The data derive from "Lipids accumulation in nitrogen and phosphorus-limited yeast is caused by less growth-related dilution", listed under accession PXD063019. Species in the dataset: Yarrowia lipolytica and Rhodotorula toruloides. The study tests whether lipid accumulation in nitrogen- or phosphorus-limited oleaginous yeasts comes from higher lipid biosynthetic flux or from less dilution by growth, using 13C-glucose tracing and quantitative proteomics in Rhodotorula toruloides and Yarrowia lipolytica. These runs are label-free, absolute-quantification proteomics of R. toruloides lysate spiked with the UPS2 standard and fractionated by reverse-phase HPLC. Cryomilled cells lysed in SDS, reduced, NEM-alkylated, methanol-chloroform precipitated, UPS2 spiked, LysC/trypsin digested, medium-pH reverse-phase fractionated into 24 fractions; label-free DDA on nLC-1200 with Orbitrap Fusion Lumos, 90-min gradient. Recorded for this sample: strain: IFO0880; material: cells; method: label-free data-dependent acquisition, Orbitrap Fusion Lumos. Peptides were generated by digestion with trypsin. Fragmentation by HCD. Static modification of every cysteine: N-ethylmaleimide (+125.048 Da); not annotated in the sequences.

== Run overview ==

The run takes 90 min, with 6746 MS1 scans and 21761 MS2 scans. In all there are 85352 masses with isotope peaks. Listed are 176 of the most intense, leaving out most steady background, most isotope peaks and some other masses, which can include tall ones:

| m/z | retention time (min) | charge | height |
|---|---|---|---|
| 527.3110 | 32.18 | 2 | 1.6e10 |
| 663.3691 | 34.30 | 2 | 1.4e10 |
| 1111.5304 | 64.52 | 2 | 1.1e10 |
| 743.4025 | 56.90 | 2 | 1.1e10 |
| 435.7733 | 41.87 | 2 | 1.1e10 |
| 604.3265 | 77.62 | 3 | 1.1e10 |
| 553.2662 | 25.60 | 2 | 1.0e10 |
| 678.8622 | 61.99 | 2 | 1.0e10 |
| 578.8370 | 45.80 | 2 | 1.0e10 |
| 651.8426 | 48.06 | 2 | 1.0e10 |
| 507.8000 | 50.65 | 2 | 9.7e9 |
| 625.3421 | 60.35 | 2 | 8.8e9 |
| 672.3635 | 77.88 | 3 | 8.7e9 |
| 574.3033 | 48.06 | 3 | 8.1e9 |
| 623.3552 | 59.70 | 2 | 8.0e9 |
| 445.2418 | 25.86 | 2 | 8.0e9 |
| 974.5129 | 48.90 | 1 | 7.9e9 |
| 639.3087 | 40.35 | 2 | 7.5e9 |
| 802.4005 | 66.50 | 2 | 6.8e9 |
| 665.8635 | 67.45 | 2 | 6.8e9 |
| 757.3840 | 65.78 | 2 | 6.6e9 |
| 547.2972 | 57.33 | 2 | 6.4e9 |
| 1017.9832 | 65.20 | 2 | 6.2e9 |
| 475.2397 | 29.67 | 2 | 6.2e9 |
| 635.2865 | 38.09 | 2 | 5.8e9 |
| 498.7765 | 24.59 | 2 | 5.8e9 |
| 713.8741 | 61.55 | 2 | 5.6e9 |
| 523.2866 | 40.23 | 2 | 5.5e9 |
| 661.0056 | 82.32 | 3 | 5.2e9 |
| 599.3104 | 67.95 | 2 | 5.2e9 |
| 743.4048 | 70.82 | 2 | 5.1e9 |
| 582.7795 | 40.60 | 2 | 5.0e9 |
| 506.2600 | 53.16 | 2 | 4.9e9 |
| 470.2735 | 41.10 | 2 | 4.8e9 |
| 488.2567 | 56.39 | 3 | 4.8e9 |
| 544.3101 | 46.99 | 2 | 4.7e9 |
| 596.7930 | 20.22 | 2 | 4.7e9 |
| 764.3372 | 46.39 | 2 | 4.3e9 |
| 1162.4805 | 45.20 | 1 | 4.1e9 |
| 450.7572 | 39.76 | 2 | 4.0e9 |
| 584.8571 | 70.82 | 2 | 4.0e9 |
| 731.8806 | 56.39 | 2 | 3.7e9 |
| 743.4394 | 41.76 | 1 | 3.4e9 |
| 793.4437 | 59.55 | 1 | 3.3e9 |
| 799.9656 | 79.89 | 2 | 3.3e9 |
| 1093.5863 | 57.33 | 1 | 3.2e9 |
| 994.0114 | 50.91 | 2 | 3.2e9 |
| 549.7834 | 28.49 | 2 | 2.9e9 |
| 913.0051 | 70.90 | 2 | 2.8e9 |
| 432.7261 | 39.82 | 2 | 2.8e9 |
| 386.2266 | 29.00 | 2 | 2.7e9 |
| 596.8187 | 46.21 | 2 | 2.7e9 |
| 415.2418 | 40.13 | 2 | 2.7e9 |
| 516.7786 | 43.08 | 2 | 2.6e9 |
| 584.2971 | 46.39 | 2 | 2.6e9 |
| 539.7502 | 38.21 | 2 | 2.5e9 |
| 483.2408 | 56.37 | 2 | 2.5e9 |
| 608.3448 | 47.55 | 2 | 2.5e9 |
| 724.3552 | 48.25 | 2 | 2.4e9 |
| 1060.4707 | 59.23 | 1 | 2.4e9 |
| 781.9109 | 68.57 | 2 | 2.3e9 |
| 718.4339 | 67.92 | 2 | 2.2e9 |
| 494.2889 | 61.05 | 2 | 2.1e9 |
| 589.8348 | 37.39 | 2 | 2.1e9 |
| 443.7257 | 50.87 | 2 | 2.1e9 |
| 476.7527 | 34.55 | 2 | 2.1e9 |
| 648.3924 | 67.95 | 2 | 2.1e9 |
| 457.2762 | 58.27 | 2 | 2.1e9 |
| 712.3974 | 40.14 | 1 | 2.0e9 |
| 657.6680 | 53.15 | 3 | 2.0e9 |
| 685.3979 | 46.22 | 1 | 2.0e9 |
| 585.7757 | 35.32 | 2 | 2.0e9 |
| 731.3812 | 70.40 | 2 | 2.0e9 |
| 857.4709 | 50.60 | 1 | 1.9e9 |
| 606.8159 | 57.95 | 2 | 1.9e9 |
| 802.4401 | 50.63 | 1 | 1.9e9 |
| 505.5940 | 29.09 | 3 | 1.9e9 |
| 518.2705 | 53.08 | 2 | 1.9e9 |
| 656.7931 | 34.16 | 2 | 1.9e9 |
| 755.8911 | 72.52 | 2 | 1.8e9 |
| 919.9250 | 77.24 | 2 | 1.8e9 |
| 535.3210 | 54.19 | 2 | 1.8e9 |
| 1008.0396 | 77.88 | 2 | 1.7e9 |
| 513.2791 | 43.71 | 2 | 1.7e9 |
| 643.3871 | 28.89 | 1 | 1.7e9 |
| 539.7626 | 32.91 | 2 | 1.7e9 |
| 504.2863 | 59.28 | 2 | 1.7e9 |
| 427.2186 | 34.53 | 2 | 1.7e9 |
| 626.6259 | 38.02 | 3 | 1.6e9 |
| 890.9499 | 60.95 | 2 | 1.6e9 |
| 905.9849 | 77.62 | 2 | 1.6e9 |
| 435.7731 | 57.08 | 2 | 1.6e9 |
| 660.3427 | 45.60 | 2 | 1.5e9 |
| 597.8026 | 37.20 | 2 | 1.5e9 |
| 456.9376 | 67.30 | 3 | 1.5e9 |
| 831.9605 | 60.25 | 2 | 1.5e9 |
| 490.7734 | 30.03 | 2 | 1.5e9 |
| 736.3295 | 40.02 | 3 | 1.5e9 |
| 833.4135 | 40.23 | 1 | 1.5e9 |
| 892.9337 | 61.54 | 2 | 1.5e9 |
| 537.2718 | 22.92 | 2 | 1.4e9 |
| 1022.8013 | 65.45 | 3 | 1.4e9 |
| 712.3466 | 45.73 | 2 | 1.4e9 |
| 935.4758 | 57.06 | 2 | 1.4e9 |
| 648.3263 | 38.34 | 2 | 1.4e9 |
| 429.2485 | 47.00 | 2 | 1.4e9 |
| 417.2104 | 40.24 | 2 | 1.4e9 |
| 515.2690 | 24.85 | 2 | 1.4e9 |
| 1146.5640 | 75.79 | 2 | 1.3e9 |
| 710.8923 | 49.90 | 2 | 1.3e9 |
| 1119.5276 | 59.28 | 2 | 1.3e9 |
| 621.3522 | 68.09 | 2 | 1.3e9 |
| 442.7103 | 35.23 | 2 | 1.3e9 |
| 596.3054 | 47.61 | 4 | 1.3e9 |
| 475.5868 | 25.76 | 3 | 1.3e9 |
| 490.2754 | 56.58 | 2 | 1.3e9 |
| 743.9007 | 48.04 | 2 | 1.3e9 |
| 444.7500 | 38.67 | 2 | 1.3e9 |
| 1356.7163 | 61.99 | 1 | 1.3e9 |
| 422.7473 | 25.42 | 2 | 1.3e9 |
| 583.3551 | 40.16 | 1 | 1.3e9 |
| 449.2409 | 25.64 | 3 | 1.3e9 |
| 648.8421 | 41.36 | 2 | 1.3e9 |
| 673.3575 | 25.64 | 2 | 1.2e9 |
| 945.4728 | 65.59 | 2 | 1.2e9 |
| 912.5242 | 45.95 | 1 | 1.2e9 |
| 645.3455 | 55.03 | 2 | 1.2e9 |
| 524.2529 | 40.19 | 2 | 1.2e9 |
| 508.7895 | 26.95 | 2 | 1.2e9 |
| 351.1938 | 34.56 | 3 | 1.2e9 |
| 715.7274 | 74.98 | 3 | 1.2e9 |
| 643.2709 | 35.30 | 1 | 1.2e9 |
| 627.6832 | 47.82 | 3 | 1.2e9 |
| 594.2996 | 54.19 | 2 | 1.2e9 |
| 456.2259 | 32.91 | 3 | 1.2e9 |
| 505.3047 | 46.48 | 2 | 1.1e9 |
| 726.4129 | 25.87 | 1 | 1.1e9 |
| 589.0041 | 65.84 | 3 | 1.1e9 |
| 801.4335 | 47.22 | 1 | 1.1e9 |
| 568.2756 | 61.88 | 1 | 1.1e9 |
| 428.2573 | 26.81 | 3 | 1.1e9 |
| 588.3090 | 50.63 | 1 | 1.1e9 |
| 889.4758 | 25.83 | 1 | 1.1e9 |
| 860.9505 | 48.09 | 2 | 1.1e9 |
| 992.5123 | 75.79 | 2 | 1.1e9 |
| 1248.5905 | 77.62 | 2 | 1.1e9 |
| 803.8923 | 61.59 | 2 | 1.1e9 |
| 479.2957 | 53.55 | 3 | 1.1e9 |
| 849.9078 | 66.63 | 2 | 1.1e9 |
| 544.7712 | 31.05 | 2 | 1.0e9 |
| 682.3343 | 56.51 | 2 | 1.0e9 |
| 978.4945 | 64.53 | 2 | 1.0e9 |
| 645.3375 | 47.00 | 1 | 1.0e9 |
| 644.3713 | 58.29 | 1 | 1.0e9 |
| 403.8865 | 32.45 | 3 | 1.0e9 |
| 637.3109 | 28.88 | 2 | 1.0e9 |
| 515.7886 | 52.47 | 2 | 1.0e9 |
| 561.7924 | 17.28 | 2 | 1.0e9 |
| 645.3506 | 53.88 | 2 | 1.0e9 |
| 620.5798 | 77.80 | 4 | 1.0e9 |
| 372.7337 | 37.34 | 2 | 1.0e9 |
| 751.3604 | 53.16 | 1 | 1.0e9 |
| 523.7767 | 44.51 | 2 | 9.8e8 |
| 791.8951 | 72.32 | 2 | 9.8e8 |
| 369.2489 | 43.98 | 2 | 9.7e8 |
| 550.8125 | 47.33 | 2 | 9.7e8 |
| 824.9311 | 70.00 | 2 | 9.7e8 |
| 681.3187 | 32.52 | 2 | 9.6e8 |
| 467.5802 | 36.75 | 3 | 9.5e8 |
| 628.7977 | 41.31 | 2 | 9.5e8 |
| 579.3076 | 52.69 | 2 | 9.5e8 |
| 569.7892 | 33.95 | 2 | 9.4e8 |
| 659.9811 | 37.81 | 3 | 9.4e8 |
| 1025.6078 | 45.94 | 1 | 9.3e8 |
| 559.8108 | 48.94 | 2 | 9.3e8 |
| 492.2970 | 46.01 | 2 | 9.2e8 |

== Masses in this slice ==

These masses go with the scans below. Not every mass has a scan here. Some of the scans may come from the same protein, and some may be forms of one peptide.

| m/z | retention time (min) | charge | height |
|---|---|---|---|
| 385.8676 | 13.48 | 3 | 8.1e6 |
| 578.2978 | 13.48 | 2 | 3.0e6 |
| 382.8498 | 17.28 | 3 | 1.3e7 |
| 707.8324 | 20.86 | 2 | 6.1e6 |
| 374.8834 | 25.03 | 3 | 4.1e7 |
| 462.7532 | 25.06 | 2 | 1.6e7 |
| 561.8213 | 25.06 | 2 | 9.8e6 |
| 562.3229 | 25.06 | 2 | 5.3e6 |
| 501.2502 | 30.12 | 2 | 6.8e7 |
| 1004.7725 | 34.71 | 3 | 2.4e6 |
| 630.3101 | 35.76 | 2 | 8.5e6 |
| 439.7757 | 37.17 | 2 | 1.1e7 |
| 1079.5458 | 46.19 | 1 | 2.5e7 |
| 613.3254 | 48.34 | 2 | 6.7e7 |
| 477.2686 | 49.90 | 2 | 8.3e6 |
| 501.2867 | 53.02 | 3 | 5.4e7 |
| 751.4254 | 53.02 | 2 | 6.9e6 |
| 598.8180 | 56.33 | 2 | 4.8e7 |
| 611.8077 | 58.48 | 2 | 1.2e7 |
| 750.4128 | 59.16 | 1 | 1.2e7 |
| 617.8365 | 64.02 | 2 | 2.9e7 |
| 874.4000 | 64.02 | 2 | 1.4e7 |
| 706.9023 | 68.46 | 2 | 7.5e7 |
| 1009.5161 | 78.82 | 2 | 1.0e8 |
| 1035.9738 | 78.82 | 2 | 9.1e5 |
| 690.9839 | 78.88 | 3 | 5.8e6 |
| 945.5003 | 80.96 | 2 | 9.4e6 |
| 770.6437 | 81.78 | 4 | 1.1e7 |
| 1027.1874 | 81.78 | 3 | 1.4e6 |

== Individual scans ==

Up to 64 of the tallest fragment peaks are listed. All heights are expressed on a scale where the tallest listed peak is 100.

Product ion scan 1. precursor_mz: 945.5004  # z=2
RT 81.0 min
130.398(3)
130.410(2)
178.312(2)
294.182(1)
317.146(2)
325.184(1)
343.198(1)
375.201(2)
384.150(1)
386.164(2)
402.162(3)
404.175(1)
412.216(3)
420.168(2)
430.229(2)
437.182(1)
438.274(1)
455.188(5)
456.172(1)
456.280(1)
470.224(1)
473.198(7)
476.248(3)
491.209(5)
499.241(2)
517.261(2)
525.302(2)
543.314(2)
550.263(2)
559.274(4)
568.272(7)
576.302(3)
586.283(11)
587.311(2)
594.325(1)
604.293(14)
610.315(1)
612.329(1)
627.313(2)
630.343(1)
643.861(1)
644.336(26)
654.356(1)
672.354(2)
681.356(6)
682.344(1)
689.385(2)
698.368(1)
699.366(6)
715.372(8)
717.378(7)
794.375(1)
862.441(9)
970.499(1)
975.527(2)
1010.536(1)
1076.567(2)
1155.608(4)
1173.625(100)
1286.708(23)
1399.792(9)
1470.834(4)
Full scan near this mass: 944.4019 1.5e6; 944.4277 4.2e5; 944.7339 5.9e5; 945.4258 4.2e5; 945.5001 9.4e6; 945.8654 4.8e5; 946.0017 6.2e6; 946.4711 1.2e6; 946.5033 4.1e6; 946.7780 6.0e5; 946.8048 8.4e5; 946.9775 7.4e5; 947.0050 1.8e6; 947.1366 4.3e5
Ions assigned: 375.201 is y4, 476.248 is y5, 644.336 is y7, 715.372 is y8, 862.441 is y9, 975.527 is y10, 1076.567 is y11, 1173.625 is y12, 587.311 is y12²⁺, 1286.708 is y13, 643.861 is y13²⁺, 1399.792 is y14, 1470.834 is y15, 420.168 is b5, 491.209 is b6, 604.293 is b7, 717.378 is b8, 627.313 is y7-NH3, 1155.608 is y12-H2O, 402.162 is b5-H2O, 473.198 is b6-H2O, 586.283 is b7-H2O, 699.366 is b8-H2O, 576.302 is a7, 689.385 is a8, 317.146 is int SSAA, 343.198 is int SAAL
Top candidate: SSSSAALLPTIFAPATGNGK (confidence 99%)
Source protein: BY PROTMAP: gi|472581348|gb|EMS19087.1| tRNA modification GTPase [Rhodosporidium toruloides NP11] gi|647395466|emb|CDR36899.1| RHTO0S02e08306g1_1 [Rhodosporidium toruloides] (FGENESH: predicted gene_8.229, A0A0K3CHT8)

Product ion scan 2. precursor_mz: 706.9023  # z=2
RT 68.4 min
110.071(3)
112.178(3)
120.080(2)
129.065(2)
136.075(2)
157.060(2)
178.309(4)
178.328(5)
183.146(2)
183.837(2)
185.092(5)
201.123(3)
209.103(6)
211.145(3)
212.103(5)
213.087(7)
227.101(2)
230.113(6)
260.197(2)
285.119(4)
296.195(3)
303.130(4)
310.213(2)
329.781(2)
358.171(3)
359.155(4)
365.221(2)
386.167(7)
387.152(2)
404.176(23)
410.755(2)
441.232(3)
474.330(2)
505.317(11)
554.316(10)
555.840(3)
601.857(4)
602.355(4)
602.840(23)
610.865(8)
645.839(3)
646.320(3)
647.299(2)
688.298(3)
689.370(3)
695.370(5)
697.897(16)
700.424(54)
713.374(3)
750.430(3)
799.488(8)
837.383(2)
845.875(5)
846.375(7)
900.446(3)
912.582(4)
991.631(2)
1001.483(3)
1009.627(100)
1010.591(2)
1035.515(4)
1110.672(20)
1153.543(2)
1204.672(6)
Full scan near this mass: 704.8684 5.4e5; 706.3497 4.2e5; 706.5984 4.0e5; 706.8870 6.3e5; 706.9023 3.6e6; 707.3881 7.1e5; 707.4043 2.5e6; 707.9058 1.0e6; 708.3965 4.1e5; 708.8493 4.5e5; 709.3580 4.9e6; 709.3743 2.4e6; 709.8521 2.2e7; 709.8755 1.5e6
Ions assigned: 260.197 is y2, 474.330 is y4, 700.424 is y6, 799.488 is y7, 912.582 is y8, 1009.627 is y9, 505.317 is y9²⁺, 1110.672 is y10, 555.840 is y10²⁺, 303.130 is b3, 404.176 is b4, 713.374 is b7, 610.865 is y11-H2O²⁺, 157.060 is b2-H2O, 285.119 is b3-H2O, 386.167 is b4-H2O, 387.152 is b4-NH3, 695.370 is b7-H2O, 697.897 is precursor-H2O²⁺, 211.145 is int PL, 212.103 is int QT-H2O, 227.101 is int PE, 230.113 is int QT, 310.213 is int PLV, 441.232 is int PETL, 554.316 is int PETLL
Top candidate: SSQTPLVPETLLK (confidence 99%)
Source protein: RHTO0S09e06502g1_1 (RHTO0S_09e06502g, A0A061BCB1)

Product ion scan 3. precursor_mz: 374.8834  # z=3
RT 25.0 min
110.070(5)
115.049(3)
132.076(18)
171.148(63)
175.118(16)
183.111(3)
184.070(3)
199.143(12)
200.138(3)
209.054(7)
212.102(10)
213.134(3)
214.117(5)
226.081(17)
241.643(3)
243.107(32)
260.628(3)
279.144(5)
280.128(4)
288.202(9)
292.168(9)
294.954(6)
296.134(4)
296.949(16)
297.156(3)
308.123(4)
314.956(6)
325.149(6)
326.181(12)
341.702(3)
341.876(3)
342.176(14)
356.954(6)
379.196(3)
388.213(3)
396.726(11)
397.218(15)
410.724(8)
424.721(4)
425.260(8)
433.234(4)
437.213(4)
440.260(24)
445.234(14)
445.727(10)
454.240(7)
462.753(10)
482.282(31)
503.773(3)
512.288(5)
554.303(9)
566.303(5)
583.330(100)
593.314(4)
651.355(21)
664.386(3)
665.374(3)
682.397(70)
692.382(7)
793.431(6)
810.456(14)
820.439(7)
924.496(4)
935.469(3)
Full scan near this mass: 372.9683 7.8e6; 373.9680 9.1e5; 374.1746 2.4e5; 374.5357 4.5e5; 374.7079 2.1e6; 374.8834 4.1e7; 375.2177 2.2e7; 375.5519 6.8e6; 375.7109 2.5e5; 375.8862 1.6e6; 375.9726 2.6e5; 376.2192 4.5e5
Ions assigned: 175.118 is y1, 288.202 is y2, 425.260 is y3, 213.134 is y3²⁺, 482.282 is y4, 241.643 is y4²⁺, 583.330 is y5, 292.168 is y5²⁺, 682.397 is y6, 341.702 is y6²⁺, 810.456 is y7, 924.496 is y8, 462.753 is y8²⁺, 512.288 is y9²⁺, 199.143 is b2, 566.303 is y5-NH3, 664.386 is y6-H2O, 665.374 is y6-NH3, 793.431 is y7-NH3, 396.726 is y7-H2O²⁺, 397.218 is y7-NH3²⁺, 454.240 is y8-NH3²⁺, 503.773 is y9-NH3²⁺, 171.148 is a2, 214.117 is int VN, 243.107 is int NQ, 296.134 is int TGH, 342.176 is int VNQ, 110.070 is immonium H
Top candidate: VVNQVTGHLR (confidence 99%)
Source protein: peptidyl-tRNA hydrolase (FGENESH: predicted gene_8.282, A0A0K3CN06)

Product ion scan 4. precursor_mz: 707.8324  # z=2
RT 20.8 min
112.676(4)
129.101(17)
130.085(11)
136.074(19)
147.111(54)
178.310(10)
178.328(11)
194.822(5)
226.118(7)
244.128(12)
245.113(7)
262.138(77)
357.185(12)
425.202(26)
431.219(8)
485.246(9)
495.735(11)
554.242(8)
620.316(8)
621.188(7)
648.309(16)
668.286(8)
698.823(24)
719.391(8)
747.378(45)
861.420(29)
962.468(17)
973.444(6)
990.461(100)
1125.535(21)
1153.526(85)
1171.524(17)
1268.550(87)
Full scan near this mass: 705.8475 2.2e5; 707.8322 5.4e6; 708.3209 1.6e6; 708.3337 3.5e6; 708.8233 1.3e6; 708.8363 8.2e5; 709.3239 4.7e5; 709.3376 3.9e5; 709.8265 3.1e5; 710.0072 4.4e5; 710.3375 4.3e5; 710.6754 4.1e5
Ions assigned: 147.111 is y1, 262.138 is y2, 425.202 is y3, 554.242 is y4, 668.286 is y5, 357.185 is b3, 485.246 is b4, 648.309 is b5, 747.378 is b6, 861.420 is b7, 990.461 is b8, 495.735 is b8²⁺, 1153.526 is b9, 1268.550 is b10, 129.101 is y1-H2O, 130.085 is y1-NH3, 244.128 is y2-H2O, 245.113 is y2-NH3, 973.444 is b8-NH3, 620.316 is a5, 962.468 is a8, 1125.535 is a9, 698.823 is precursor-H2O²⁺, 136.074 is immonium Y
Top candidate: RAEQYVNEYN[Deamidated]K (confidence 99%)
Source protein: RHTO0S09e06502g1_1 (RHTO0S_09e06502g, A0A061BCB1)

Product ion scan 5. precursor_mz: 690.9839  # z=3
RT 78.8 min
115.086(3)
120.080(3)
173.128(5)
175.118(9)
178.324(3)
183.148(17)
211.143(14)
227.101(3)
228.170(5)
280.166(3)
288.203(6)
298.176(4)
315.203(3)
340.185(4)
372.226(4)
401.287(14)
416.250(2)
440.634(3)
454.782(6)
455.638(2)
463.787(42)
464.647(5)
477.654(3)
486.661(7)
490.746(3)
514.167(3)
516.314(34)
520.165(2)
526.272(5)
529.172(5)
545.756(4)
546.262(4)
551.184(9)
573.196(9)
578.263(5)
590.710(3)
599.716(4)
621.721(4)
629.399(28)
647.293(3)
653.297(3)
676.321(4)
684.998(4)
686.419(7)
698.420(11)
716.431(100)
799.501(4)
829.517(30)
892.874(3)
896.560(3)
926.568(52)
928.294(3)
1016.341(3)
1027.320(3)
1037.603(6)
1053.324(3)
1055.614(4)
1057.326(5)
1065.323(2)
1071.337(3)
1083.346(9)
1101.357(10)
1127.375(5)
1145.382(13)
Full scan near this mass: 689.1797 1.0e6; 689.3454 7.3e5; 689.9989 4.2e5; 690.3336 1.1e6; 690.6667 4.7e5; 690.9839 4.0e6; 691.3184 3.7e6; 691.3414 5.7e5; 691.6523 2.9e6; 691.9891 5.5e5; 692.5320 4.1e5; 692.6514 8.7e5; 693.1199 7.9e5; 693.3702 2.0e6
Ions assigned: 175.118 is y1, 288.203 is y2, 401.287 is y3, 516.314 is y4, 629.399 is y5, 315.203 is y5²⁺, 716.431 is y6, 829.517 is y7, 926.568 is y8, 463.787 is y8²⁺, 1055.614 is y9, 211.143 is b2, 298.176 is b3, 1016.341 is b10, 1145.382 is b11, 698.420 is y6-H2O, 454.782 is y8-H2O²⁺, 1037.603 is y9-H2O, 280.166 is b3-H2O, 1127.375 is b11-H2O, 183.148 is a2, 227.101 is int EP, 340.185 is int EPL
Top candidate: LPSTSTSSSDEPLSLDLLR plus an iron(III) ion in place of three protons (+52.911 Da), site not determined (confidence 90%)
Source protein: BY PROTMAP: gi|472581425|gb|EMS19164.1| COBW domain containing protein 2 [Rhodosporidium toruloides NP11] gi|647395387|emb|CDR36760.1| RHTO0S02e06502g1_1 [Rhodosporidium toruloides] (FGENESH: predicted gene_8.292, A0A0K3CN17)

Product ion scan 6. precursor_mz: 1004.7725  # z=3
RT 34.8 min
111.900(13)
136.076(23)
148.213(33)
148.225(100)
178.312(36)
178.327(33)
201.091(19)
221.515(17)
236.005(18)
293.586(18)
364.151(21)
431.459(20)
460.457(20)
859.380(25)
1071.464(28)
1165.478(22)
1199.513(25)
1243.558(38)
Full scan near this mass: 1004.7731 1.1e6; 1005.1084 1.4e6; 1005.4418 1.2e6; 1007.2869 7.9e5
Ions assigned: 859.380 is y17²⁺, 1243.558 is y24²⁺, 201.091 is b2, 364.151 is b3, 1071.464 is y21-NH3²⁺, 1199.513 is y23-NH3²⁺, 136.076 is immonium Y
Top candidate: EAYYAQQQQANGASAGGHTESNWATSER (confidence 60%)
Source protein: ATP-dependent RNA helicase (FGENESH: predicted gene_8.487, A0A0K3CNN5), if the peptide is right

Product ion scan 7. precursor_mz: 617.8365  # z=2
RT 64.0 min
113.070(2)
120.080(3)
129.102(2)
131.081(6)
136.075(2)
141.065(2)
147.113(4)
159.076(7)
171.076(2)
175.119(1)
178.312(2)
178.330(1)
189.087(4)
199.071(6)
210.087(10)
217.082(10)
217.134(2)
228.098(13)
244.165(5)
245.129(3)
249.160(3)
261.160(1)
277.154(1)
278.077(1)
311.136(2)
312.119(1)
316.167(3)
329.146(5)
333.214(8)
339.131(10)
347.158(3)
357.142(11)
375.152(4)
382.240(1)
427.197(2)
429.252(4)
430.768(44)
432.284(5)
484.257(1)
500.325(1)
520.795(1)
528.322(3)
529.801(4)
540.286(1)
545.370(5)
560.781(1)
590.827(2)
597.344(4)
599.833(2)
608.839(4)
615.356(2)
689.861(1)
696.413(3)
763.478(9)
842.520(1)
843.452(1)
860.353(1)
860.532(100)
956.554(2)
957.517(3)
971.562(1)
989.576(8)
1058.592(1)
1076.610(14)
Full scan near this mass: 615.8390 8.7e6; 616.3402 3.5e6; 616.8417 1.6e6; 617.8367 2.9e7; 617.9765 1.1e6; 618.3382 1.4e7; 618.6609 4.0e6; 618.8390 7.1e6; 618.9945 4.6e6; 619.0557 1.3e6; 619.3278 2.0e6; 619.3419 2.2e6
Ions assigned: 147.113 is y1, 333.214 is y3, 432.284 is y4, 545.370 is y5, 763.478 is y7, 382.240 is y7²⁺, 860.532 is y8, 430.768 is y8²⁺, 989.576 is y9, 1076.610 is y10, 159.076 is b2, 375.152 is b4, 129.102 is y1-H2O, 842.520 is y8-H2O, 971.562 is y9-H2O, 1058.592 is y10-H2O, 529.801 is y10-H2O²⁺, 141.065 is b2-H2O, 228.098 is b3-H2O, 357.142 is b4-H2O, 131.081 is a2, 347.158 is a4, 608.839 is precursor-H2O²⁺, 171.076 is int TS-H2O, 189.087 is int TS, 199.071 is int SE-H2O, 217.082 is int SE, 217.134 is int PF-CO, 245.129 is int PF, 316.167 is int PFA, 429.252 is int PFAL, 528.322 is int PFALV, 615.356 is int PFALVS, 120.080 is immonium F
Top candidate: GTSEPFALVSVK (confidence 99%)
Source protein: BY PROTMAP: gi|472581348|gb|EMS19087.1| tRNA modification GTPase [Rhodosporidium toruloides NP11] gi|647395466|emb|CDR36899.1| RHTO0S02e08306g1_1 [Rhodosporidium toruloides] (FGENESH: predicted gene_8.229, A0A0K3CHT8)

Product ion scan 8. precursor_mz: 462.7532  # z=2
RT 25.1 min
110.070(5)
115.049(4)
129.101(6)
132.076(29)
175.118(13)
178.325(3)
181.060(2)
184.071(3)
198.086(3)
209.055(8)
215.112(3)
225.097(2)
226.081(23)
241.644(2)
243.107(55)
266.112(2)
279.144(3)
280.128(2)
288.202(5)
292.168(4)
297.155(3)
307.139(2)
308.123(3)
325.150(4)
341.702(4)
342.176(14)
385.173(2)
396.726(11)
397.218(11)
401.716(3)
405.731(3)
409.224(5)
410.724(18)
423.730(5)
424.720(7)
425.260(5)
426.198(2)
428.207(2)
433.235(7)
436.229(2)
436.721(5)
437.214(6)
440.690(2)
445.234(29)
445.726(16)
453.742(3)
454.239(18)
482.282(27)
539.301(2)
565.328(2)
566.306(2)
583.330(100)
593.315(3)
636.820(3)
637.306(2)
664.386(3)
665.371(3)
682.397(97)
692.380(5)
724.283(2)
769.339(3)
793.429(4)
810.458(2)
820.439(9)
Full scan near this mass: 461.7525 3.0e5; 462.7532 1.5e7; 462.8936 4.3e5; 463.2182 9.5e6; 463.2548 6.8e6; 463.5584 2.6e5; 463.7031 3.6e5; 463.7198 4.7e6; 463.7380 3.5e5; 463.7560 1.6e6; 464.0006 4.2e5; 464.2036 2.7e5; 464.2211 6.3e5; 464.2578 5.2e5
Against scan 3, the neutral mass is about 198.14 Da lighter. Shared peaks include that scan's y3, y4, y4²⁺, y5, y5²⁺, y6, y6²⁺ and y7.
Ions assigned: 175.118 is y1, 288.202 is y2, 425.260 is y3, 482.282 is y4, 241.644 is y4²⁺, 583.330 is y5, 292.168 is y5²⁺, 682.397 is y6, 341.702 is y6²⁺, 810.458 is y7, 405.731 is y7²⁺, 243.107 is b2, 342.176 is b3, 637.306 is b6, 566.306 is y5-NH3, 664.386 is y6-H2O, 665.371 is y6-NH3, 793.429 is y7-NH3, 396.726 is y7-H2O²⁺, 397.218 is y7-NH3²⁺, 225.097 is b2-H2O, 226.081 is b2-NH3, 325.150 is b3-NH3, 426.198 is b4-NH3, 215.112 is a2, 453.742 is precursor-H2O²⁺, 454.239 is precursor-NH3²⁺, 110.070 is immonium H
Top candidate: NQVTGHLR (confidence 99%)
Source protein: peptidyl-tRNA hydrolase (FGENESH: predicted gene_8.282, A0A0K3CN06)

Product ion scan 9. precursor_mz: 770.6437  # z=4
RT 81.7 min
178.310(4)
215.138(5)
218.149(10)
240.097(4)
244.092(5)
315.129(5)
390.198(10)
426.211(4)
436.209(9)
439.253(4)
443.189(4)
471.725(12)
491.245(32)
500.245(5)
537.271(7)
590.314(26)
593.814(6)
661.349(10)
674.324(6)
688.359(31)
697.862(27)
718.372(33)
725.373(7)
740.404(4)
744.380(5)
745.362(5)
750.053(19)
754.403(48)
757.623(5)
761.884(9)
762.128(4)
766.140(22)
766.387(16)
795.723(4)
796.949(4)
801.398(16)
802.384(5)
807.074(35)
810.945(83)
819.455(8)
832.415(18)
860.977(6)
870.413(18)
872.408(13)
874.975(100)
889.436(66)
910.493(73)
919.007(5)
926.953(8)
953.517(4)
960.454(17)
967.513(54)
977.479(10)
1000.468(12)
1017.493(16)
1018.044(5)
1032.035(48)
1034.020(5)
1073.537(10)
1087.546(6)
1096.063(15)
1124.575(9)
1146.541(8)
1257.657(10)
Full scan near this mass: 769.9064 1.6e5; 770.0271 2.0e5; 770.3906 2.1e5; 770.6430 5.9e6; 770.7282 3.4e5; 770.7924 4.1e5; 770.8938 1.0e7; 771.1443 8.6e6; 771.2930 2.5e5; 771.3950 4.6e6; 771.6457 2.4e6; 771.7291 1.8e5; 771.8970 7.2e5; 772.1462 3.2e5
Ions assigned: 218.149 is y2, 390.198 is y4, 491.245 is y5, 590.314 is y6, 661.349 is y7, 718.372 is y8, 832.415 is y9, 889.436 is y10, 1017.493 is y11, 1146.541 is y12, 426.211 is b4, 674.324 is b6, 745.362 is b7, 802.384 is b8, 960.454 is b10, 1073.537 is b11, 537.271 is b11²⁺, 593.814 is b12²⁺, 1257.657 is b13, 697.862 is b14²⁺, 754.403 is b15²⁺, 810.945 is b16²⁺, 874.975 is b17²⁺, 910.493 is b18²⁺, 967.513 is b19²⁺, 1032.035 is b20²⁺, 688.359 is b20³⁺, 1096.063 is b21²⁺, 1124.575 is b22²⁺, 750.053 is b22³⁺, 807.074 is b24³⁺, 872.408 is y10-NH3, 1000.468 is y11-NH3, 500.245 is y11-H2O²⁺, 436.209 is b9-H2O²⁺, 471.725 is b10-H2O²⁺, 1087.546 is b21-NH3²⁺, 766.140 is precursor-H2O⁴⁺, 766.387 is precursor-NH3⁴⁺, 244.092 is int NE, 315.129 is int ANE, 443.189 is int QANE
Top candidate: RGPDTFAGSAILAHLLQANEQGNGAVTGDAK (confidence 99%)
Source protein: Mitochondrial outer membrane transport complex Sam37/metaxin N-terminal domain-containing protein (FGENESH: predicted gene_7.91, A0A0K3CH45)

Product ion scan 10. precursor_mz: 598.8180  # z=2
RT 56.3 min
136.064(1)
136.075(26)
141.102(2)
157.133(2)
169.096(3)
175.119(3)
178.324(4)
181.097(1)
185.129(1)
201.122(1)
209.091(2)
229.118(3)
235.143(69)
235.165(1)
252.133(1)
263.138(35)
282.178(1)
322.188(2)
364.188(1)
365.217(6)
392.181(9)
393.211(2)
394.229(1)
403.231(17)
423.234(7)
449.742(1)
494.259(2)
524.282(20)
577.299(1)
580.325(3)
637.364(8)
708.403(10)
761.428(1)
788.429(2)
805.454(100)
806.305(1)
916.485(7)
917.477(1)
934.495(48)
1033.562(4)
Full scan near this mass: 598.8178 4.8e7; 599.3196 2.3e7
Ions assigned: 175.119 is y1, 322.188 is y2, 423.234 is y3, 524.282 is y4, 637.364 is y5, 708.403 is y6, 805.454 is y7, 403.231 is y7²⁺, 934.495 is y8, 1033.562 is y9, 263.138 is b2, 392.181 is b3, 788.429 is y7-NH3, 394.229 is y7-H2O²⁺, 916.485 is y8-H2O, 917.477 is y8-NH3, 235.143 is a2, 364.188 is a3, 141.102 is int PA-CO, 157.133 is int AL-CO, 169.096 is int PA, 185.129 is int AL, 201.122 is int VE-CO, 229.118 is int VE, 282.178 is int PAL, 136.075 is immonium Y
Top candidate: YVEPALTTFR (confidence 99%)
Source protein: Uncharacterized protein (FGENESH: predicted gene_5.338, A0A0K3CED9)

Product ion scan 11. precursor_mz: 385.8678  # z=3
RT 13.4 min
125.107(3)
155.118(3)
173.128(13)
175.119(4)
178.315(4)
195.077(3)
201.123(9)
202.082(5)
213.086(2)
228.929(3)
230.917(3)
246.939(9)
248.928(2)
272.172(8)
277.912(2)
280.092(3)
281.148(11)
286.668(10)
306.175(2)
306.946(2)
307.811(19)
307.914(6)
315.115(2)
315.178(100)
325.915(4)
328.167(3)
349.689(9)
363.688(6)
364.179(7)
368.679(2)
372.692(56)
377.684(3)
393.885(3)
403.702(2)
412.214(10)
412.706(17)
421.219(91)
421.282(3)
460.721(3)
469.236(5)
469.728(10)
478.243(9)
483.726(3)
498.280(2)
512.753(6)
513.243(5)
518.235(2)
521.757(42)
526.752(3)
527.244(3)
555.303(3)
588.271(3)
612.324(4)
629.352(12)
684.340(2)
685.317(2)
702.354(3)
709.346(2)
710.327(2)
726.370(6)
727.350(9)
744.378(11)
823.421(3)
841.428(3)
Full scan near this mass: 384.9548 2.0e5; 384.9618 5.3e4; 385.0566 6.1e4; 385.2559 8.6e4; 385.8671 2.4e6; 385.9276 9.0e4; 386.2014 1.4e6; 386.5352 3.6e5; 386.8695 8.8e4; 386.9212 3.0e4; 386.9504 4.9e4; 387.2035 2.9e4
Ions assigned: 175.119 is y1, 272.172 is y2, 286.668 is y5²⁺, 629.352 is y6, 315.178 is y6²⁺, 744.378 is y7, 372.692 is y7²⁺, 841.428 is y8, 421.219 is y8²⁺, 281.148 is y8³⁺, 478.243 is y9²⁺, 521.757 is y10²⁺, 201.123 is b2, 412.214 is b4, 527.244 is b5, 498.280 is y4-NH3, 555.303 is y5-NH3, 612.324 is y6-NH3, 306.175 is y6-H2O²⁺, 726.370 is y7-H2O, 727.350 is y7-NH3, 363.688 is y7-H2O²⁺, 364.179 is y7-NH3²⁺, 823.421 is y8-H2O, 412.706 is y8-NH3²⁺, 469.236 is y9-H2O²⁺, 469.728 is y9-NH3²⁺, 512.753 is y10-H2O²⁺, 513.243 is y10-NH3²⁺, 173.128 is a2, 202.082 is int SN, 213.086 is int PN[Deamidated]
Top candidate: LSNPN[Deamidated]GGSRPR (confidence 99%)
Source protein: RHTO0S09e06502g1_1 (RHTO0S_09e06502g, A0A061BCB1)

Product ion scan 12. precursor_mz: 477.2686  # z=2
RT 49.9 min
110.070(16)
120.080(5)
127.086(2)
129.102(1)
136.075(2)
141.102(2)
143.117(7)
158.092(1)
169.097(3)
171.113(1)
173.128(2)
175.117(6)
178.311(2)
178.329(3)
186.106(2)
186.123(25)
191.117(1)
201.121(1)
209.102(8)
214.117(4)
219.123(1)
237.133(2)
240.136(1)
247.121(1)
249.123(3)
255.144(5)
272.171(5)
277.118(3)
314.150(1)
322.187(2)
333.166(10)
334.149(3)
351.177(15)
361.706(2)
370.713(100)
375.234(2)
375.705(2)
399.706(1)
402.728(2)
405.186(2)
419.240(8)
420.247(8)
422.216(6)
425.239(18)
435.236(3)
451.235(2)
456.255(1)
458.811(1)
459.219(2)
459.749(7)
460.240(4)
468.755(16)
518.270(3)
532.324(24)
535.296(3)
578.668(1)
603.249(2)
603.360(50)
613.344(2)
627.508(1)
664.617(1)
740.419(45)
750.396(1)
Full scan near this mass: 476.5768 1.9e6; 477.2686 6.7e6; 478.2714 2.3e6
Ions assigned: -
Top candidate: none found

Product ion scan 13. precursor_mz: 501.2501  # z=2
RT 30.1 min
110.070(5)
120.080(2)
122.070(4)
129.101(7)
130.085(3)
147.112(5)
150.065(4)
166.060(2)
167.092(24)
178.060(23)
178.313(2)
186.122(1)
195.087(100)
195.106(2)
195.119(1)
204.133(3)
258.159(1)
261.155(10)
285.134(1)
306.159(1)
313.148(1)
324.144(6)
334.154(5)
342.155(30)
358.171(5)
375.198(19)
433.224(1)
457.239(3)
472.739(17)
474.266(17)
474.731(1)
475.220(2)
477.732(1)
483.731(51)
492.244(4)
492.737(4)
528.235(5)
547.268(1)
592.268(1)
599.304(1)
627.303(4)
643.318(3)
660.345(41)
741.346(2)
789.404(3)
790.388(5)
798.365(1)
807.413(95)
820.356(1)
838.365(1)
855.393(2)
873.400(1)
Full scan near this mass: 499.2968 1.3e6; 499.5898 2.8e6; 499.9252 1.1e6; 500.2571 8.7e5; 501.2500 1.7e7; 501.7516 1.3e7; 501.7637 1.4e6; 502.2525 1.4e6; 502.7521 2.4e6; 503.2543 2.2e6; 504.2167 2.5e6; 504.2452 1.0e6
Ions assigned: 147.112 is y1, 204.133 is y2, 261.155 is y3, 375.198 is y4, 474.266 is y5, 660.345 is y6, 807.413 is y7, 472.739 is y8²⁺, 195.087 is b2, 342.155 is b3, 528.235 is b4, 627.303 is b5, 741.346 is b6, 798.365 is b7, 855.393 is b8, 129.101 is y1-H2O, 130.085 is y1-NH3, 186.122 is y2-H2O, 358.171 is y4-NH3, 457.239 is y5-NH3, 643.318 is y6-NH3, 790.388 is y7-NH3, 324.144 is b3-H2O, 838.365 is b8-NH3, 167.092 is a2, 599.304 is a5, 492.244 is precursor-H2O²⁺, 492.737 is precursor-NH3²⁺, 285.134 is int HF, 306.159 is int FW-CO, 334.154 is int FW, 433.224 is int FWV, 547.268 is int FWVN, 110.070 is immonium H, 120.080 is immonium F
Top candidate: GHFWVNGGK (confidence 99%)
Source protein: DEAD/DEAH box helicase domain protein (AAT19DRAFT_9539, A0A2T0A2I0)

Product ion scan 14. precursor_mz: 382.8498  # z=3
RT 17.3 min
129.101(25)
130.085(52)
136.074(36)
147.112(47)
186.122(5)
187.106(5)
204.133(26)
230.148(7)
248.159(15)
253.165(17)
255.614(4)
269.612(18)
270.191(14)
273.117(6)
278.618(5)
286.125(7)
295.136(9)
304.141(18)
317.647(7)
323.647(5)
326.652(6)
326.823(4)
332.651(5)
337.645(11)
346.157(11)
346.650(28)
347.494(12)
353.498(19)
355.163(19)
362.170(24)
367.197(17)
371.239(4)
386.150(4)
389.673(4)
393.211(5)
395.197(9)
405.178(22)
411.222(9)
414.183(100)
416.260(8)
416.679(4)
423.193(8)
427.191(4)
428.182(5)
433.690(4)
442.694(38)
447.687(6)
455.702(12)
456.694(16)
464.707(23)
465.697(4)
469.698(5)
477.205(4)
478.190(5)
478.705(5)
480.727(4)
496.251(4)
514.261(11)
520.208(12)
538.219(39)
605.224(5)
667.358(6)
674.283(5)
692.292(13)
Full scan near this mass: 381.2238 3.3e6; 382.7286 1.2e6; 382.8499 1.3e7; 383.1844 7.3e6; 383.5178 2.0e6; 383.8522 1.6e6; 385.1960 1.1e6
Ions assigned: -
Top candidate: unknown

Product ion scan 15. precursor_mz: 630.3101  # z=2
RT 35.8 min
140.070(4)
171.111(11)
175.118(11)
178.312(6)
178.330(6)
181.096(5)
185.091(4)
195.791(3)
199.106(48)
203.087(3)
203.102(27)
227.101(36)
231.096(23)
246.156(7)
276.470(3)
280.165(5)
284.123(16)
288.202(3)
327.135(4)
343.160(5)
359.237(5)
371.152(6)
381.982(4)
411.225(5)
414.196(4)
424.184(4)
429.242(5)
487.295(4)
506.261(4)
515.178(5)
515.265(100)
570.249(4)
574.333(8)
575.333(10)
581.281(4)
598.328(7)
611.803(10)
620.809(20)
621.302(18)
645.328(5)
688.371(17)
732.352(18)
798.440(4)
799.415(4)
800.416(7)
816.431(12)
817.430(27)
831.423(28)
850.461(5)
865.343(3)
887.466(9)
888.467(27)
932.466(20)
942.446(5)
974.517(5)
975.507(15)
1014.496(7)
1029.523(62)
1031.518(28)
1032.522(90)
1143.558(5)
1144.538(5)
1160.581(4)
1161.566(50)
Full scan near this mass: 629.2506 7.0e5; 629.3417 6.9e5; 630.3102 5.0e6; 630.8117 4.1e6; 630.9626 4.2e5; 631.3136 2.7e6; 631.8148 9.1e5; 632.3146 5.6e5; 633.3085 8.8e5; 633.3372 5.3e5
Ions assigned: 411.225 is y3, 645.328 is y5, 732.352 is y6, 831.423 is y7, 932.466 is y8, 1029.523 is y9, 515.265 is y9²⁺, 231.096 is b2, 506.261 is y9-H2O²⁺, 203.102 is a2, 621.302 is precursor-H2O²⁺
Top candidate: TEPTVSYATYK (confidence 95%)
Source protein: ATP-dependent RNA helicase (FGENESH: predicted gene_8.487, A0A0K3CNN5)

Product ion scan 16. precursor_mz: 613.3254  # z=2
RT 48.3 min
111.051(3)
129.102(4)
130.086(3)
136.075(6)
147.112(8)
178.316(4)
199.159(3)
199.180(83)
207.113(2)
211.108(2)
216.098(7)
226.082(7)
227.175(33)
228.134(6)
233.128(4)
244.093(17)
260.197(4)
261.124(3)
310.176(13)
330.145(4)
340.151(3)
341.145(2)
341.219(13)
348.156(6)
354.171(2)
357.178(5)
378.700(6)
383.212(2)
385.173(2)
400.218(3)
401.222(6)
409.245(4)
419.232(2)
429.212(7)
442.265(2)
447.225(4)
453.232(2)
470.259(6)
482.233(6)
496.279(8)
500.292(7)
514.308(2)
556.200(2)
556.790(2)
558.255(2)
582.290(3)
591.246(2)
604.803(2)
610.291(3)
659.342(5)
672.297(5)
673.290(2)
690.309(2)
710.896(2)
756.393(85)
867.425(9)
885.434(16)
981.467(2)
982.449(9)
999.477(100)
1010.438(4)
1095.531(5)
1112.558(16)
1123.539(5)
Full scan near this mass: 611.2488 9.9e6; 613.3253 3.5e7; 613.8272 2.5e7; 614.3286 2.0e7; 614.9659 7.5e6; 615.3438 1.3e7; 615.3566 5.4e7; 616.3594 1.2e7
Ions assigned: 147.112 is y1, 310.176 is y2, 409.245 is y3, 496.279 is y4, 659.342 is y5, 756.393 is y6, 378.700 is y6²⁺, 885.434 is y7, 999.477 is y8, 1112.558 is y9, 556.790 is y9²⁺, 227.175 is b2, 341.219 is b3, 470.259 is b4, 129.102 is y1-H2O, 130.086 is y1-NH3, 867.425 is y7-H2O, 981.467 is y8-H2O, 982.449 is y8-NH3, 1095.531 is y9-NH3, 453.232 is b4-NH3, 199.180 is a2, 442.265 is a4, 216.098 is int NE-CO, 226.082 is int NE-H2O, 228.134 is int LN, 233.128 is int PY-CO, 244.093 is int NE, 261.124 is int PY, 330.145 is int PYS-H2O, 341.145 is int NEP, 348.156 is int PYS, 357.178 is int LNE, 447.225 is int PYSV, 610.291 is int PYSVY, 136.075 is immonium Y
Top candidate: LLNEPYSVYK (confidence 99%)
Source protein: BY PROTMAP: gi|472588397|gb|EMS25869.1| AP-3 complex subunit mu-1 [Rhodosporidium toruloides NP11] gi|647396189|emb|CDR38212.1| RHTO0S03e05930g1_1 [Rhodosporidium toruloides] (FGENESH: predicted gene_1.623, A0A0K3C810)

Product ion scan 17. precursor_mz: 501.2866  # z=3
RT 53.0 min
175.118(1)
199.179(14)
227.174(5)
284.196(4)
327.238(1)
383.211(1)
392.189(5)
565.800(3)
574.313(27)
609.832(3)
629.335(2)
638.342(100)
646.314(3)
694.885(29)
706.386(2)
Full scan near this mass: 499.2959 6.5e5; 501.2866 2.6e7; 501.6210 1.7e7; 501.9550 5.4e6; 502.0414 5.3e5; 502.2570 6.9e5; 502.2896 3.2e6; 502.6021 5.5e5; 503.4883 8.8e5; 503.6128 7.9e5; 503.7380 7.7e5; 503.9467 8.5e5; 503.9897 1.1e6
Ions assigned: 175.118 is y1, 706.386 is y6, 574.313 is y10²⁺, 609.832 is y11²⁺, 638.342 is y12²⁺, 694.885 is y13²⁺, 227.174 is b2, 284.196 is b3, 565.800 is y10-NH3²⁺, 629.335 is y12-H2O²⁺, 199.179 is a2
Top candidate: ILGAPSTRPSFLSR (confidence 90%)
Source protein: DEAD/DEAH box helicase domain protein (AAT19DRAFT_9539, A0A2T0A2I0)

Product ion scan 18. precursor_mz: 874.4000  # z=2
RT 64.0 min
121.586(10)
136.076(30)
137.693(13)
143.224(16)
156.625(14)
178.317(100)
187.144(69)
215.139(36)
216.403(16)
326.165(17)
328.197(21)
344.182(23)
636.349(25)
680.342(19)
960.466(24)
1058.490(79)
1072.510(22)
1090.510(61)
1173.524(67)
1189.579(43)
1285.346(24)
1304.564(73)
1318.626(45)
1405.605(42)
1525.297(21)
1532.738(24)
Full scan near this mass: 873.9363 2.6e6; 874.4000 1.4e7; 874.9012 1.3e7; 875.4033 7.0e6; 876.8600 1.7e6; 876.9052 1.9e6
Ions assigned: 636.349 is y6, 1058.490 is y10, 1173.524 is y11, 1304.564 is y12, 1405.605 is y13, 136.076 is immonium Y
Top candidate: ASLATMDGSDYFGTVGR (confidence 90%)
Source protein: M-phase inducer phosphatase (FGENESH: predicted gene_7.196, A0A0K3CHD7)

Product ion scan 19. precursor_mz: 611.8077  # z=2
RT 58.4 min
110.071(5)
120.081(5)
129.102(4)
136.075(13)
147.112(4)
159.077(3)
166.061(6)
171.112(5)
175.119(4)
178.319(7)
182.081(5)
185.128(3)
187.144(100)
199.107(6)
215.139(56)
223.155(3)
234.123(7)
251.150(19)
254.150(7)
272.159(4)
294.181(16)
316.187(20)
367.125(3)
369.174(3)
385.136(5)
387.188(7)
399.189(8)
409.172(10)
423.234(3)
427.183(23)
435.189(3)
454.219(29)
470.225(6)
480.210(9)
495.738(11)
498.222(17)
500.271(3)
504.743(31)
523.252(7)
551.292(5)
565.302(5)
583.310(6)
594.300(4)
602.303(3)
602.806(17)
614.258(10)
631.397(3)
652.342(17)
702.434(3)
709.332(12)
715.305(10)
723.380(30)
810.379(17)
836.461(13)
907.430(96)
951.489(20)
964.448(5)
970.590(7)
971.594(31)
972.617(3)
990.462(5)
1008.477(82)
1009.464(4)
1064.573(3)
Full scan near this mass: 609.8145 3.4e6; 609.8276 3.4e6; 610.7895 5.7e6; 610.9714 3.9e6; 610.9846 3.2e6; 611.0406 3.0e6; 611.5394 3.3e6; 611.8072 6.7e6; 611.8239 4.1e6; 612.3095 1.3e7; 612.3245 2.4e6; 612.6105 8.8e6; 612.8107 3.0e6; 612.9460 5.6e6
Ions assigned: 147.112 is y1, 294.181 is y2, 523.252 is y4, 709.332 is y5, 810.379 is y6, 907.430 is y7, 454.219 is y7²⁺, 1008.477 is y8, 504.743 is y8²⁺, 215.139 is b2, 316.187 is b3, 129.102 is y1-H2O, 990.462 is y8-H2O, 495.738 is y8-H2O²⁺, 187.144 is a2, 602.806 is precursor-H2O²⁺, 171.112 is int TP-CO, 199.107 is int TP, 614.258 is int PTWND, 120.081 is immonium F
Top candidate: TITPTWNDFK (confidence 99%)
Source protein: F-box domain-containing protein (AAT19DRAFT_10508, A0A2S9ZYX9)
Probable second peptide in the scan: GTLDLATQTFR, charge 2, m/z 611.82; its peaks: 159.077 is b2, 175.119 is y1, 272.159 is b3, 387.188 is b4, 423.234 is y3, 500.271 is b5, 551.292 is y4, 652.342 is y5, 723.380 is y6, 836.461 is y7, 951.489 is y8, 1064.573 is y9

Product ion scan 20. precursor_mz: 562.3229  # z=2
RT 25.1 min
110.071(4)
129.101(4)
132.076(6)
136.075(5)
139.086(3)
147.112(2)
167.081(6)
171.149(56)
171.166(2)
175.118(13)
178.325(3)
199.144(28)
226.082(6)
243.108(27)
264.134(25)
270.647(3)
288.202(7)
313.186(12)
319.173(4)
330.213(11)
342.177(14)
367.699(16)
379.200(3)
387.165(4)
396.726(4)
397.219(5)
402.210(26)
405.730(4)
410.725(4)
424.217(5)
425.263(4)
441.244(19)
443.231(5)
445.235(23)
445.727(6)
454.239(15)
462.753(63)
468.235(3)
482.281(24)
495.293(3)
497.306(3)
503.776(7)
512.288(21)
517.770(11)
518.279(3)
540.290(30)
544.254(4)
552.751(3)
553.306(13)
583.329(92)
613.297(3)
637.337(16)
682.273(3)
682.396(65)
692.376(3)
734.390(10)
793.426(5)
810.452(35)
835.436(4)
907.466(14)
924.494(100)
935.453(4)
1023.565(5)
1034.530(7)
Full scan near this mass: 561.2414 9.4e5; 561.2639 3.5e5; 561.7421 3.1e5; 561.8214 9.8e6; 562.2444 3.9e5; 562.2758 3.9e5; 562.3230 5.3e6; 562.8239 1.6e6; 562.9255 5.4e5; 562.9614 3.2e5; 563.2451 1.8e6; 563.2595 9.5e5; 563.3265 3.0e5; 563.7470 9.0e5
Ions assigned: 175.118 is y1, 288.202 is y2, 425.263 is y3, 482.281 is y4, 583.329 is y5, 682.396 is y6, 810.452 is y7, 405.730 is y7²⁺, 924.494 is y8, 462.753 is y8²⁺, 1023.565 is y9, 512.288 is y9²⁺, 199.144 is b2, 313.186 is b3, 441.244 is b4, 835.436 is b8, 793.426 is y7-NH3, 396.726 is y7-H2O²⁺, 397.219 is y7-NH3²⁺, 907.466 is y8-NH3, 454.239 is y8-NH3²⁺, 503.776 is y9-NH3²⁺, 424.217 is b4-NH3, 171.149 is a2, 553.306 is precursor-NH3²⁺, 243.108 is int NQ, 342.177 is int VNQ, 110.071 is immonium H
Top candidate: VVNQVTGHLR via the M+1 peak (confidence 99%)
Source protein: peptidyl-tRNA hydrolase (FGENESH: predicted gene_8.282, A0A0K3CN06)

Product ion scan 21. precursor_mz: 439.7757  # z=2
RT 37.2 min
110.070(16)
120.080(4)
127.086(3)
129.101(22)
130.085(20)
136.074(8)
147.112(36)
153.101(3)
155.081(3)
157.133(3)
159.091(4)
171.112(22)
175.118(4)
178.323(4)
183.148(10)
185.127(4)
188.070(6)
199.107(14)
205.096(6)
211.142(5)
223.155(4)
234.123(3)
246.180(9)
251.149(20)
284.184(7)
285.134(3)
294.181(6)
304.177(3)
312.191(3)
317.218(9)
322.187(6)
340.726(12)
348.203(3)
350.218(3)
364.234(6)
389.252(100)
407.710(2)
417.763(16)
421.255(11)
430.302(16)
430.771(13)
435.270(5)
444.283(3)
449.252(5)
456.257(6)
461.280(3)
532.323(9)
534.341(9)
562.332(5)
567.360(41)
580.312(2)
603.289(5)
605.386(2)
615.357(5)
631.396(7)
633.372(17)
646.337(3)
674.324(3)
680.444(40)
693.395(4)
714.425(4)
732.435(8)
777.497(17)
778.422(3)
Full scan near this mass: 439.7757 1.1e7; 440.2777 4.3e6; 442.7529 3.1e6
Ions assigned: 147.112 is y1, 246.180 is y2, 317.218 is y3, 430.302 is y4, 567.360 is y5, 284.184 is y5²⁺, 680.444 is y6, 340.726 is y6²⁺, 777.497 is y7, 389.252 is y7²⁺, 199.107 is b2, 312.191 is b3, 449.252 is b4, 562.332 is b5, 633.372 is b6, 732.435 is b7, 129.101 is y1-H2O, 130.085 is y1-NH3, 294.181 is b3-H2O, 615.357 is b6-H2O, 714.425 is b7-H2O, 171.112 is a2, 421.255 is a4, 534.341 is a5, 430.771 is precursor-H2O²⁺, 157.133 is int LA-CO, 183.148 is int PL-CO, 185.127 is int LA, 211.142 is int PL, 223.155 is int LH-CO, 251.149 is int LH, 322.187 is int HLA, 348.203 is int PLH, 364.234 is int LHL, 435.270 is int LHLA, 532.323 is int PLHLA, 631.396 is int PLHLAV, 110.070 is immonium H
Top candidate: TPLHLAVK (confidence 99%)
Source protein: Ankyrin repeat protein (Rt10032_c02g0875, A0A511K926)

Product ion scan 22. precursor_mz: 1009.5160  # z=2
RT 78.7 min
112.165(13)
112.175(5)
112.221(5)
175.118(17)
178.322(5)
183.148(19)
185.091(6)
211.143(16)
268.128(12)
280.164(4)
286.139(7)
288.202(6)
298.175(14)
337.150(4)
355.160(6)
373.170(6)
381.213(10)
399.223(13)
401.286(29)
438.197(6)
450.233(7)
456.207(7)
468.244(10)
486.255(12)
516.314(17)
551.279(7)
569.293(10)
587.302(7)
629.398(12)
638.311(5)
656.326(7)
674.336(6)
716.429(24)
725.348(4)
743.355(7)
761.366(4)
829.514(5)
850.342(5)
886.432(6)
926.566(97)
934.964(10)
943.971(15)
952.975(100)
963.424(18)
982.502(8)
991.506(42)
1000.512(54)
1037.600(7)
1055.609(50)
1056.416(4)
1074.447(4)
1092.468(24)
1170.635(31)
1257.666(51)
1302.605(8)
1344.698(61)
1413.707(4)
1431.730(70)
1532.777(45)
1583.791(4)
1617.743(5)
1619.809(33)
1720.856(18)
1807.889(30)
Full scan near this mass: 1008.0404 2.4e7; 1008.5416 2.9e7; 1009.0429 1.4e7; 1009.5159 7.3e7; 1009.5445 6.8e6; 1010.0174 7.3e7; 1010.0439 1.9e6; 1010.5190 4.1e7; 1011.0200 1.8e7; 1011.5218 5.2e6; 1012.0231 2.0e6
Relative to scan 5, the neutral mass is about 52.91 Da lighter. Recurring here: that scan's y2, y3, y4, y5, y6, y7, y8 and y9. Moved by the same mass: that scan's b10 to 963.424, b11 to 1092.468.
Ions assigned: 175.118 is y1, 288.202 is y2, 401.286 is y3, 516.314 is y4, 629.398 is y5, 716.429 is y6, 829.514 is y7, 926.566 is y8, 1055.609 is y9, 1170.635 is y10, 1257.666 is y11, 1344.698 is y12, 1431.730 is y13, 1532.777 is y14, 1619.809 is y15, 1720.856 is y16, 1807.889 is y17, 952.975 is y18²⁺, 211.143 is b2, 298.175 is b3, 399.223 is b4, 486.255 is b5, 587.302 is b6, 674.336 is b7, 761.366 is b8, 963.424 is b10, 1092.468 is b11, 1302.605 is b13, 1617.743 is b16, 1037.600 is y9-H2O, 1413.707 is y13-H2O, 943.971 is y18-H2O²⁺, 280.164 is b3-H2O, 381.213 is b4-H2O, 468.244 is b5-H2O, 569.293 is b6-H2O, 656.326 is b7-H2O, 743.355 is b8-H2O, 1074.447 is b11-H2O, 183.148 is a2, 1000.512 is precursor-H2O²⁺, 185.091 is int PS, 268.128 is int PST-H2O, 286.139 is int PST, 373.170 is int PSTS
Top candidate: LPSTSTSSSDEPLSLDLLR (confidence 99%)
Source protein: BY PROTMAP: gi|472581425|gb|EMS19164.1| COBW domain containing protein 2 [Rhodosporidium toruloides NP11] gi|647395387|emb|CDR36760.1| RHTO0S02e06502g1_1 [Rhodosporidium toruloides] (FGENESH: predicted gene_8.292, A0A0K3CN17)

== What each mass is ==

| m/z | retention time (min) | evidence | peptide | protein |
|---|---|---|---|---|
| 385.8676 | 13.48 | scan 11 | LSNPN[Deamidated]GGSRPR | RHTO0S09e06502g1_1 (A0A061BCB1) |
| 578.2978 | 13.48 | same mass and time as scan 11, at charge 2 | LSNPN[Deamidated]GGSRPR | RHTO0S09e06502g1_1 (A0A061BCB1) |
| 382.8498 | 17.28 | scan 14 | unknown | - |
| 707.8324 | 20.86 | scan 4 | RAEQYVNEYN[Deamidated]K | RHTO0S09e06502g1_1 (A0A061BCB1) |
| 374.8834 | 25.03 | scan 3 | VVNQVTGHLR | peptidyl-tRNA hydrolase (A0A0K3CN06) |
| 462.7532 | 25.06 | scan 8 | NQVTGHLR | peptidyl-tRNA hydrolase (A0A0K3CN06) |
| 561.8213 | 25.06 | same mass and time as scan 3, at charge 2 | VVNQVTGHLR | peptidyl-tRNA hydrolase (A0A0K3CN06) |
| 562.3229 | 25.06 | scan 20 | VVNQVTGHLR via the M+1 peak | peptidyl-tRNA hydrolase (A0A0K3CN06) |
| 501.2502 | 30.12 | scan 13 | GHFWVNGGK | DEAD/DEAH box helicase domain protein (A0A2T0A2I0) |
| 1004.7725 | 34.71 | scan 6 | EAYYAQQQQANGASAGGHTESNWATSER (uncertain) | ATP-dependent RNA helicase (A0A0K3CNN5), if the peptide is right |
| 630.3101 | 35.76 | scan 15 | TEPTVSYATYK | ATP-dependent RNA helicase (A0A0K3CNN5) |
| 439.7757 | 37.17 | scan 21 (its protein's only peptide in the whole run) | TPLHLAVK | Ankyrin repeat protein (A0A511K926) (rests on one peptide) |
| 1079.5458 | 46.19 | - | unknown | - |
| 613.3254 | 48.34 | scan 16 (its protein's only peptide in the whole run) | LLNEPYSVYK | BY PROTMAP: gi|472588397|gb|EMS25869.1| AP-3 complex subunit mu-1 [Rhodosporidium toruloides NP11] gi|647396189|emb|CDR38212.1| RHTO0S03e05930g1_1 [Rhodosporidium toruloides] (A0A0K3C810) (rests on one peptide) |
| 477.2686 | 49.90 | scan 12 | unknown | - |
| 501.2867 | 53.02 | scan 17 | ILGAPSTRPSFLSR | DEAD/DEAH box helicase domain protein (A0A2T0A2I0) |
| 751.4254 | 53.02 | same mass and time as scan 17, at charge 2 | ILGAPSTRPSFLSR | DEAD/DEAH box helicase domain protein (A0A2T0A2I0) |
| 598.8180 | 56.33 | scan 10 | YVEPALTTFR | Uncharacterized protein (A0A0K3CED9) |
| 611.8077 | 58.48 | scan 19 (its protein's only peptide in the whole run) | TITPTWNDFK | F-box domain-containing protein (A0A2S9ZYX9) (rests on one peptide) |
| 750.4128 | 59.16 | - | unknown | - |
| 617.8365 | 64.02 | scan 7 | GTSEPFALVSVK | BY PROTMAP: gi|472581348|gb|EMS19087.1| tRNA modification GTPase [Rhodosporidium toruloides NP11] gi|647395466|emb|CDR36899.1| RHTO0S02e08306g1_1 [Rhodosporidium toruloides] (A0A0K3CHT8) |
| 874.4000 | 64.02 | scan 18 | ASLATMDGSDYFGTVGR | M-phase inducer phosphatase (A0A0K3CHD7) |
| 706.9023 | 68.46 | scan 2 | SSQTPLVPETLLK | RHTO0S09e06502g1_1 (A0A061BCB1) |
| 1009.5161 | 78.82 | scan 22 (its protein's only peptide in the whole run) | LPSTSTSSSDEPLSLDLLR | BY PROTMAP: gi|472581425|gb|EMS19164.1| COBW domain containing protein 2 [Rhodosporidium toruloides NP11] gi|647395387|emb|CDR36760.1| RHTO0S02e06502g1_1 [Rhodosporidium toruloides] (A0A0K3CN17) (rests on one peptide) |
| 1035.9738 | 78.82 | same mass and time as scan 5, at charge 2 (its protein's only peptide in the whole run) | LPSTSTSSSDEPLSLDLLR with an iron(III) ion in place of three protons (+52.911 Da) (unlocalised) | BY PROTMAP: gi|472581425|gb|EMS19164.1| COBW domain containing protein 2 [Rhodosporidium toruloides NP11] gi|647395387|emb|CDR36760.1| RHTO0S02e06502g1_1 [Rhodosporidium toruloides] (A0A0K3CN17) (rests on one peptide) |
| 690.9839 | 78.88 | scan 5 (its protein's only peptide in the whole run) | LPSTSTSSSDEPLSLDLLR, carrying an iron(III) ion in place of three protons (+52.911 Da) at an undetermined site | BY PROTMAP: gi|472581425|gb|EMS19164.1| COBW domain containing protein 2 [Rhodosporidium toruloides NP11] gi|647395387|emb|CDR36760.1| RHTO0S02e06502g1_1 [Rhodosporidium toruloides] (A0A0K3CN17) (rests on one peptide) |
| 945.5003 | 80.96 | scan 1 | SSSSAALLPTIFAPATGNGK | BY PROTMAP: gi|472581348|gb|EMS19087.1| tRNA modification GTPase [Rhodosporidium toruloides NP11] gi|647395466|emb|CDR36899.1| RHTO0S02e08306g1_1 [Rhodosporidium toruloides] (A0A0K3CHT8) |
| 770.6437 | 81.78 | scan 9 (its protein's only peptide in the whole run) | RGPDTFAGSAILAHLLQANEQGNGAVTGDAK | Mitochondrial outer membrane transport complex Sam37/metaxin N-terminal domain-containing protein (A0A0K3CH45) (rests on one peptide) |
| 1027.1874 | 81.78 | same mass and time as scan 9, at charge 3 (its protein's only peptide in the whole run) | RGPDTFAGSAILAHLLQANEQGNGAVTGDAK | Mitochondrial outer membrane transport complex Sam37/metaxin N-terminal domain-containing protein (A0A0K3CH45) (rests on one peptide) |

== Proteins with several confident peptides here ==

- Scans 1 and 7: 2 peptides of BY PROTMAP: gi|472581348|gb|EMS19087.1| tRNA modification GTPase [Rhodosporidium toruloides NP11] gi|647395466|emb|CDR36899.1| RHTO0S02e08306g1_1 [Rhodosporidium toruloides] (FGENESH: predicted gene_8.229, A0A0K3CHT8). These scans cover residues 32-51 and 415-426 of its 523 residues.
- Scans 2, 4 and 11: 3 peptides of RHTO0S09e06502g1_1 (RHTO0S_09e06502g, A0A061BCB1). These scans cover residues 2-14, 47-57 and 207-217 of its 243 residues.
- Scans 3, 8 and 20: 2 peptides of peptidyl-tRNA hydrolase (FGENESH: predicted gene_8.282, A0A0K3CN06). These scans cover residues 175-184 of its 186 residues.
- Scans 13 and 17: 2 peptides of DEAD/DEAH box helicase domain protein (AAT19DRAFT_9539, A0A2T0A2I0). These scans cover residues 173-186 and 546-554 of its 616 residues.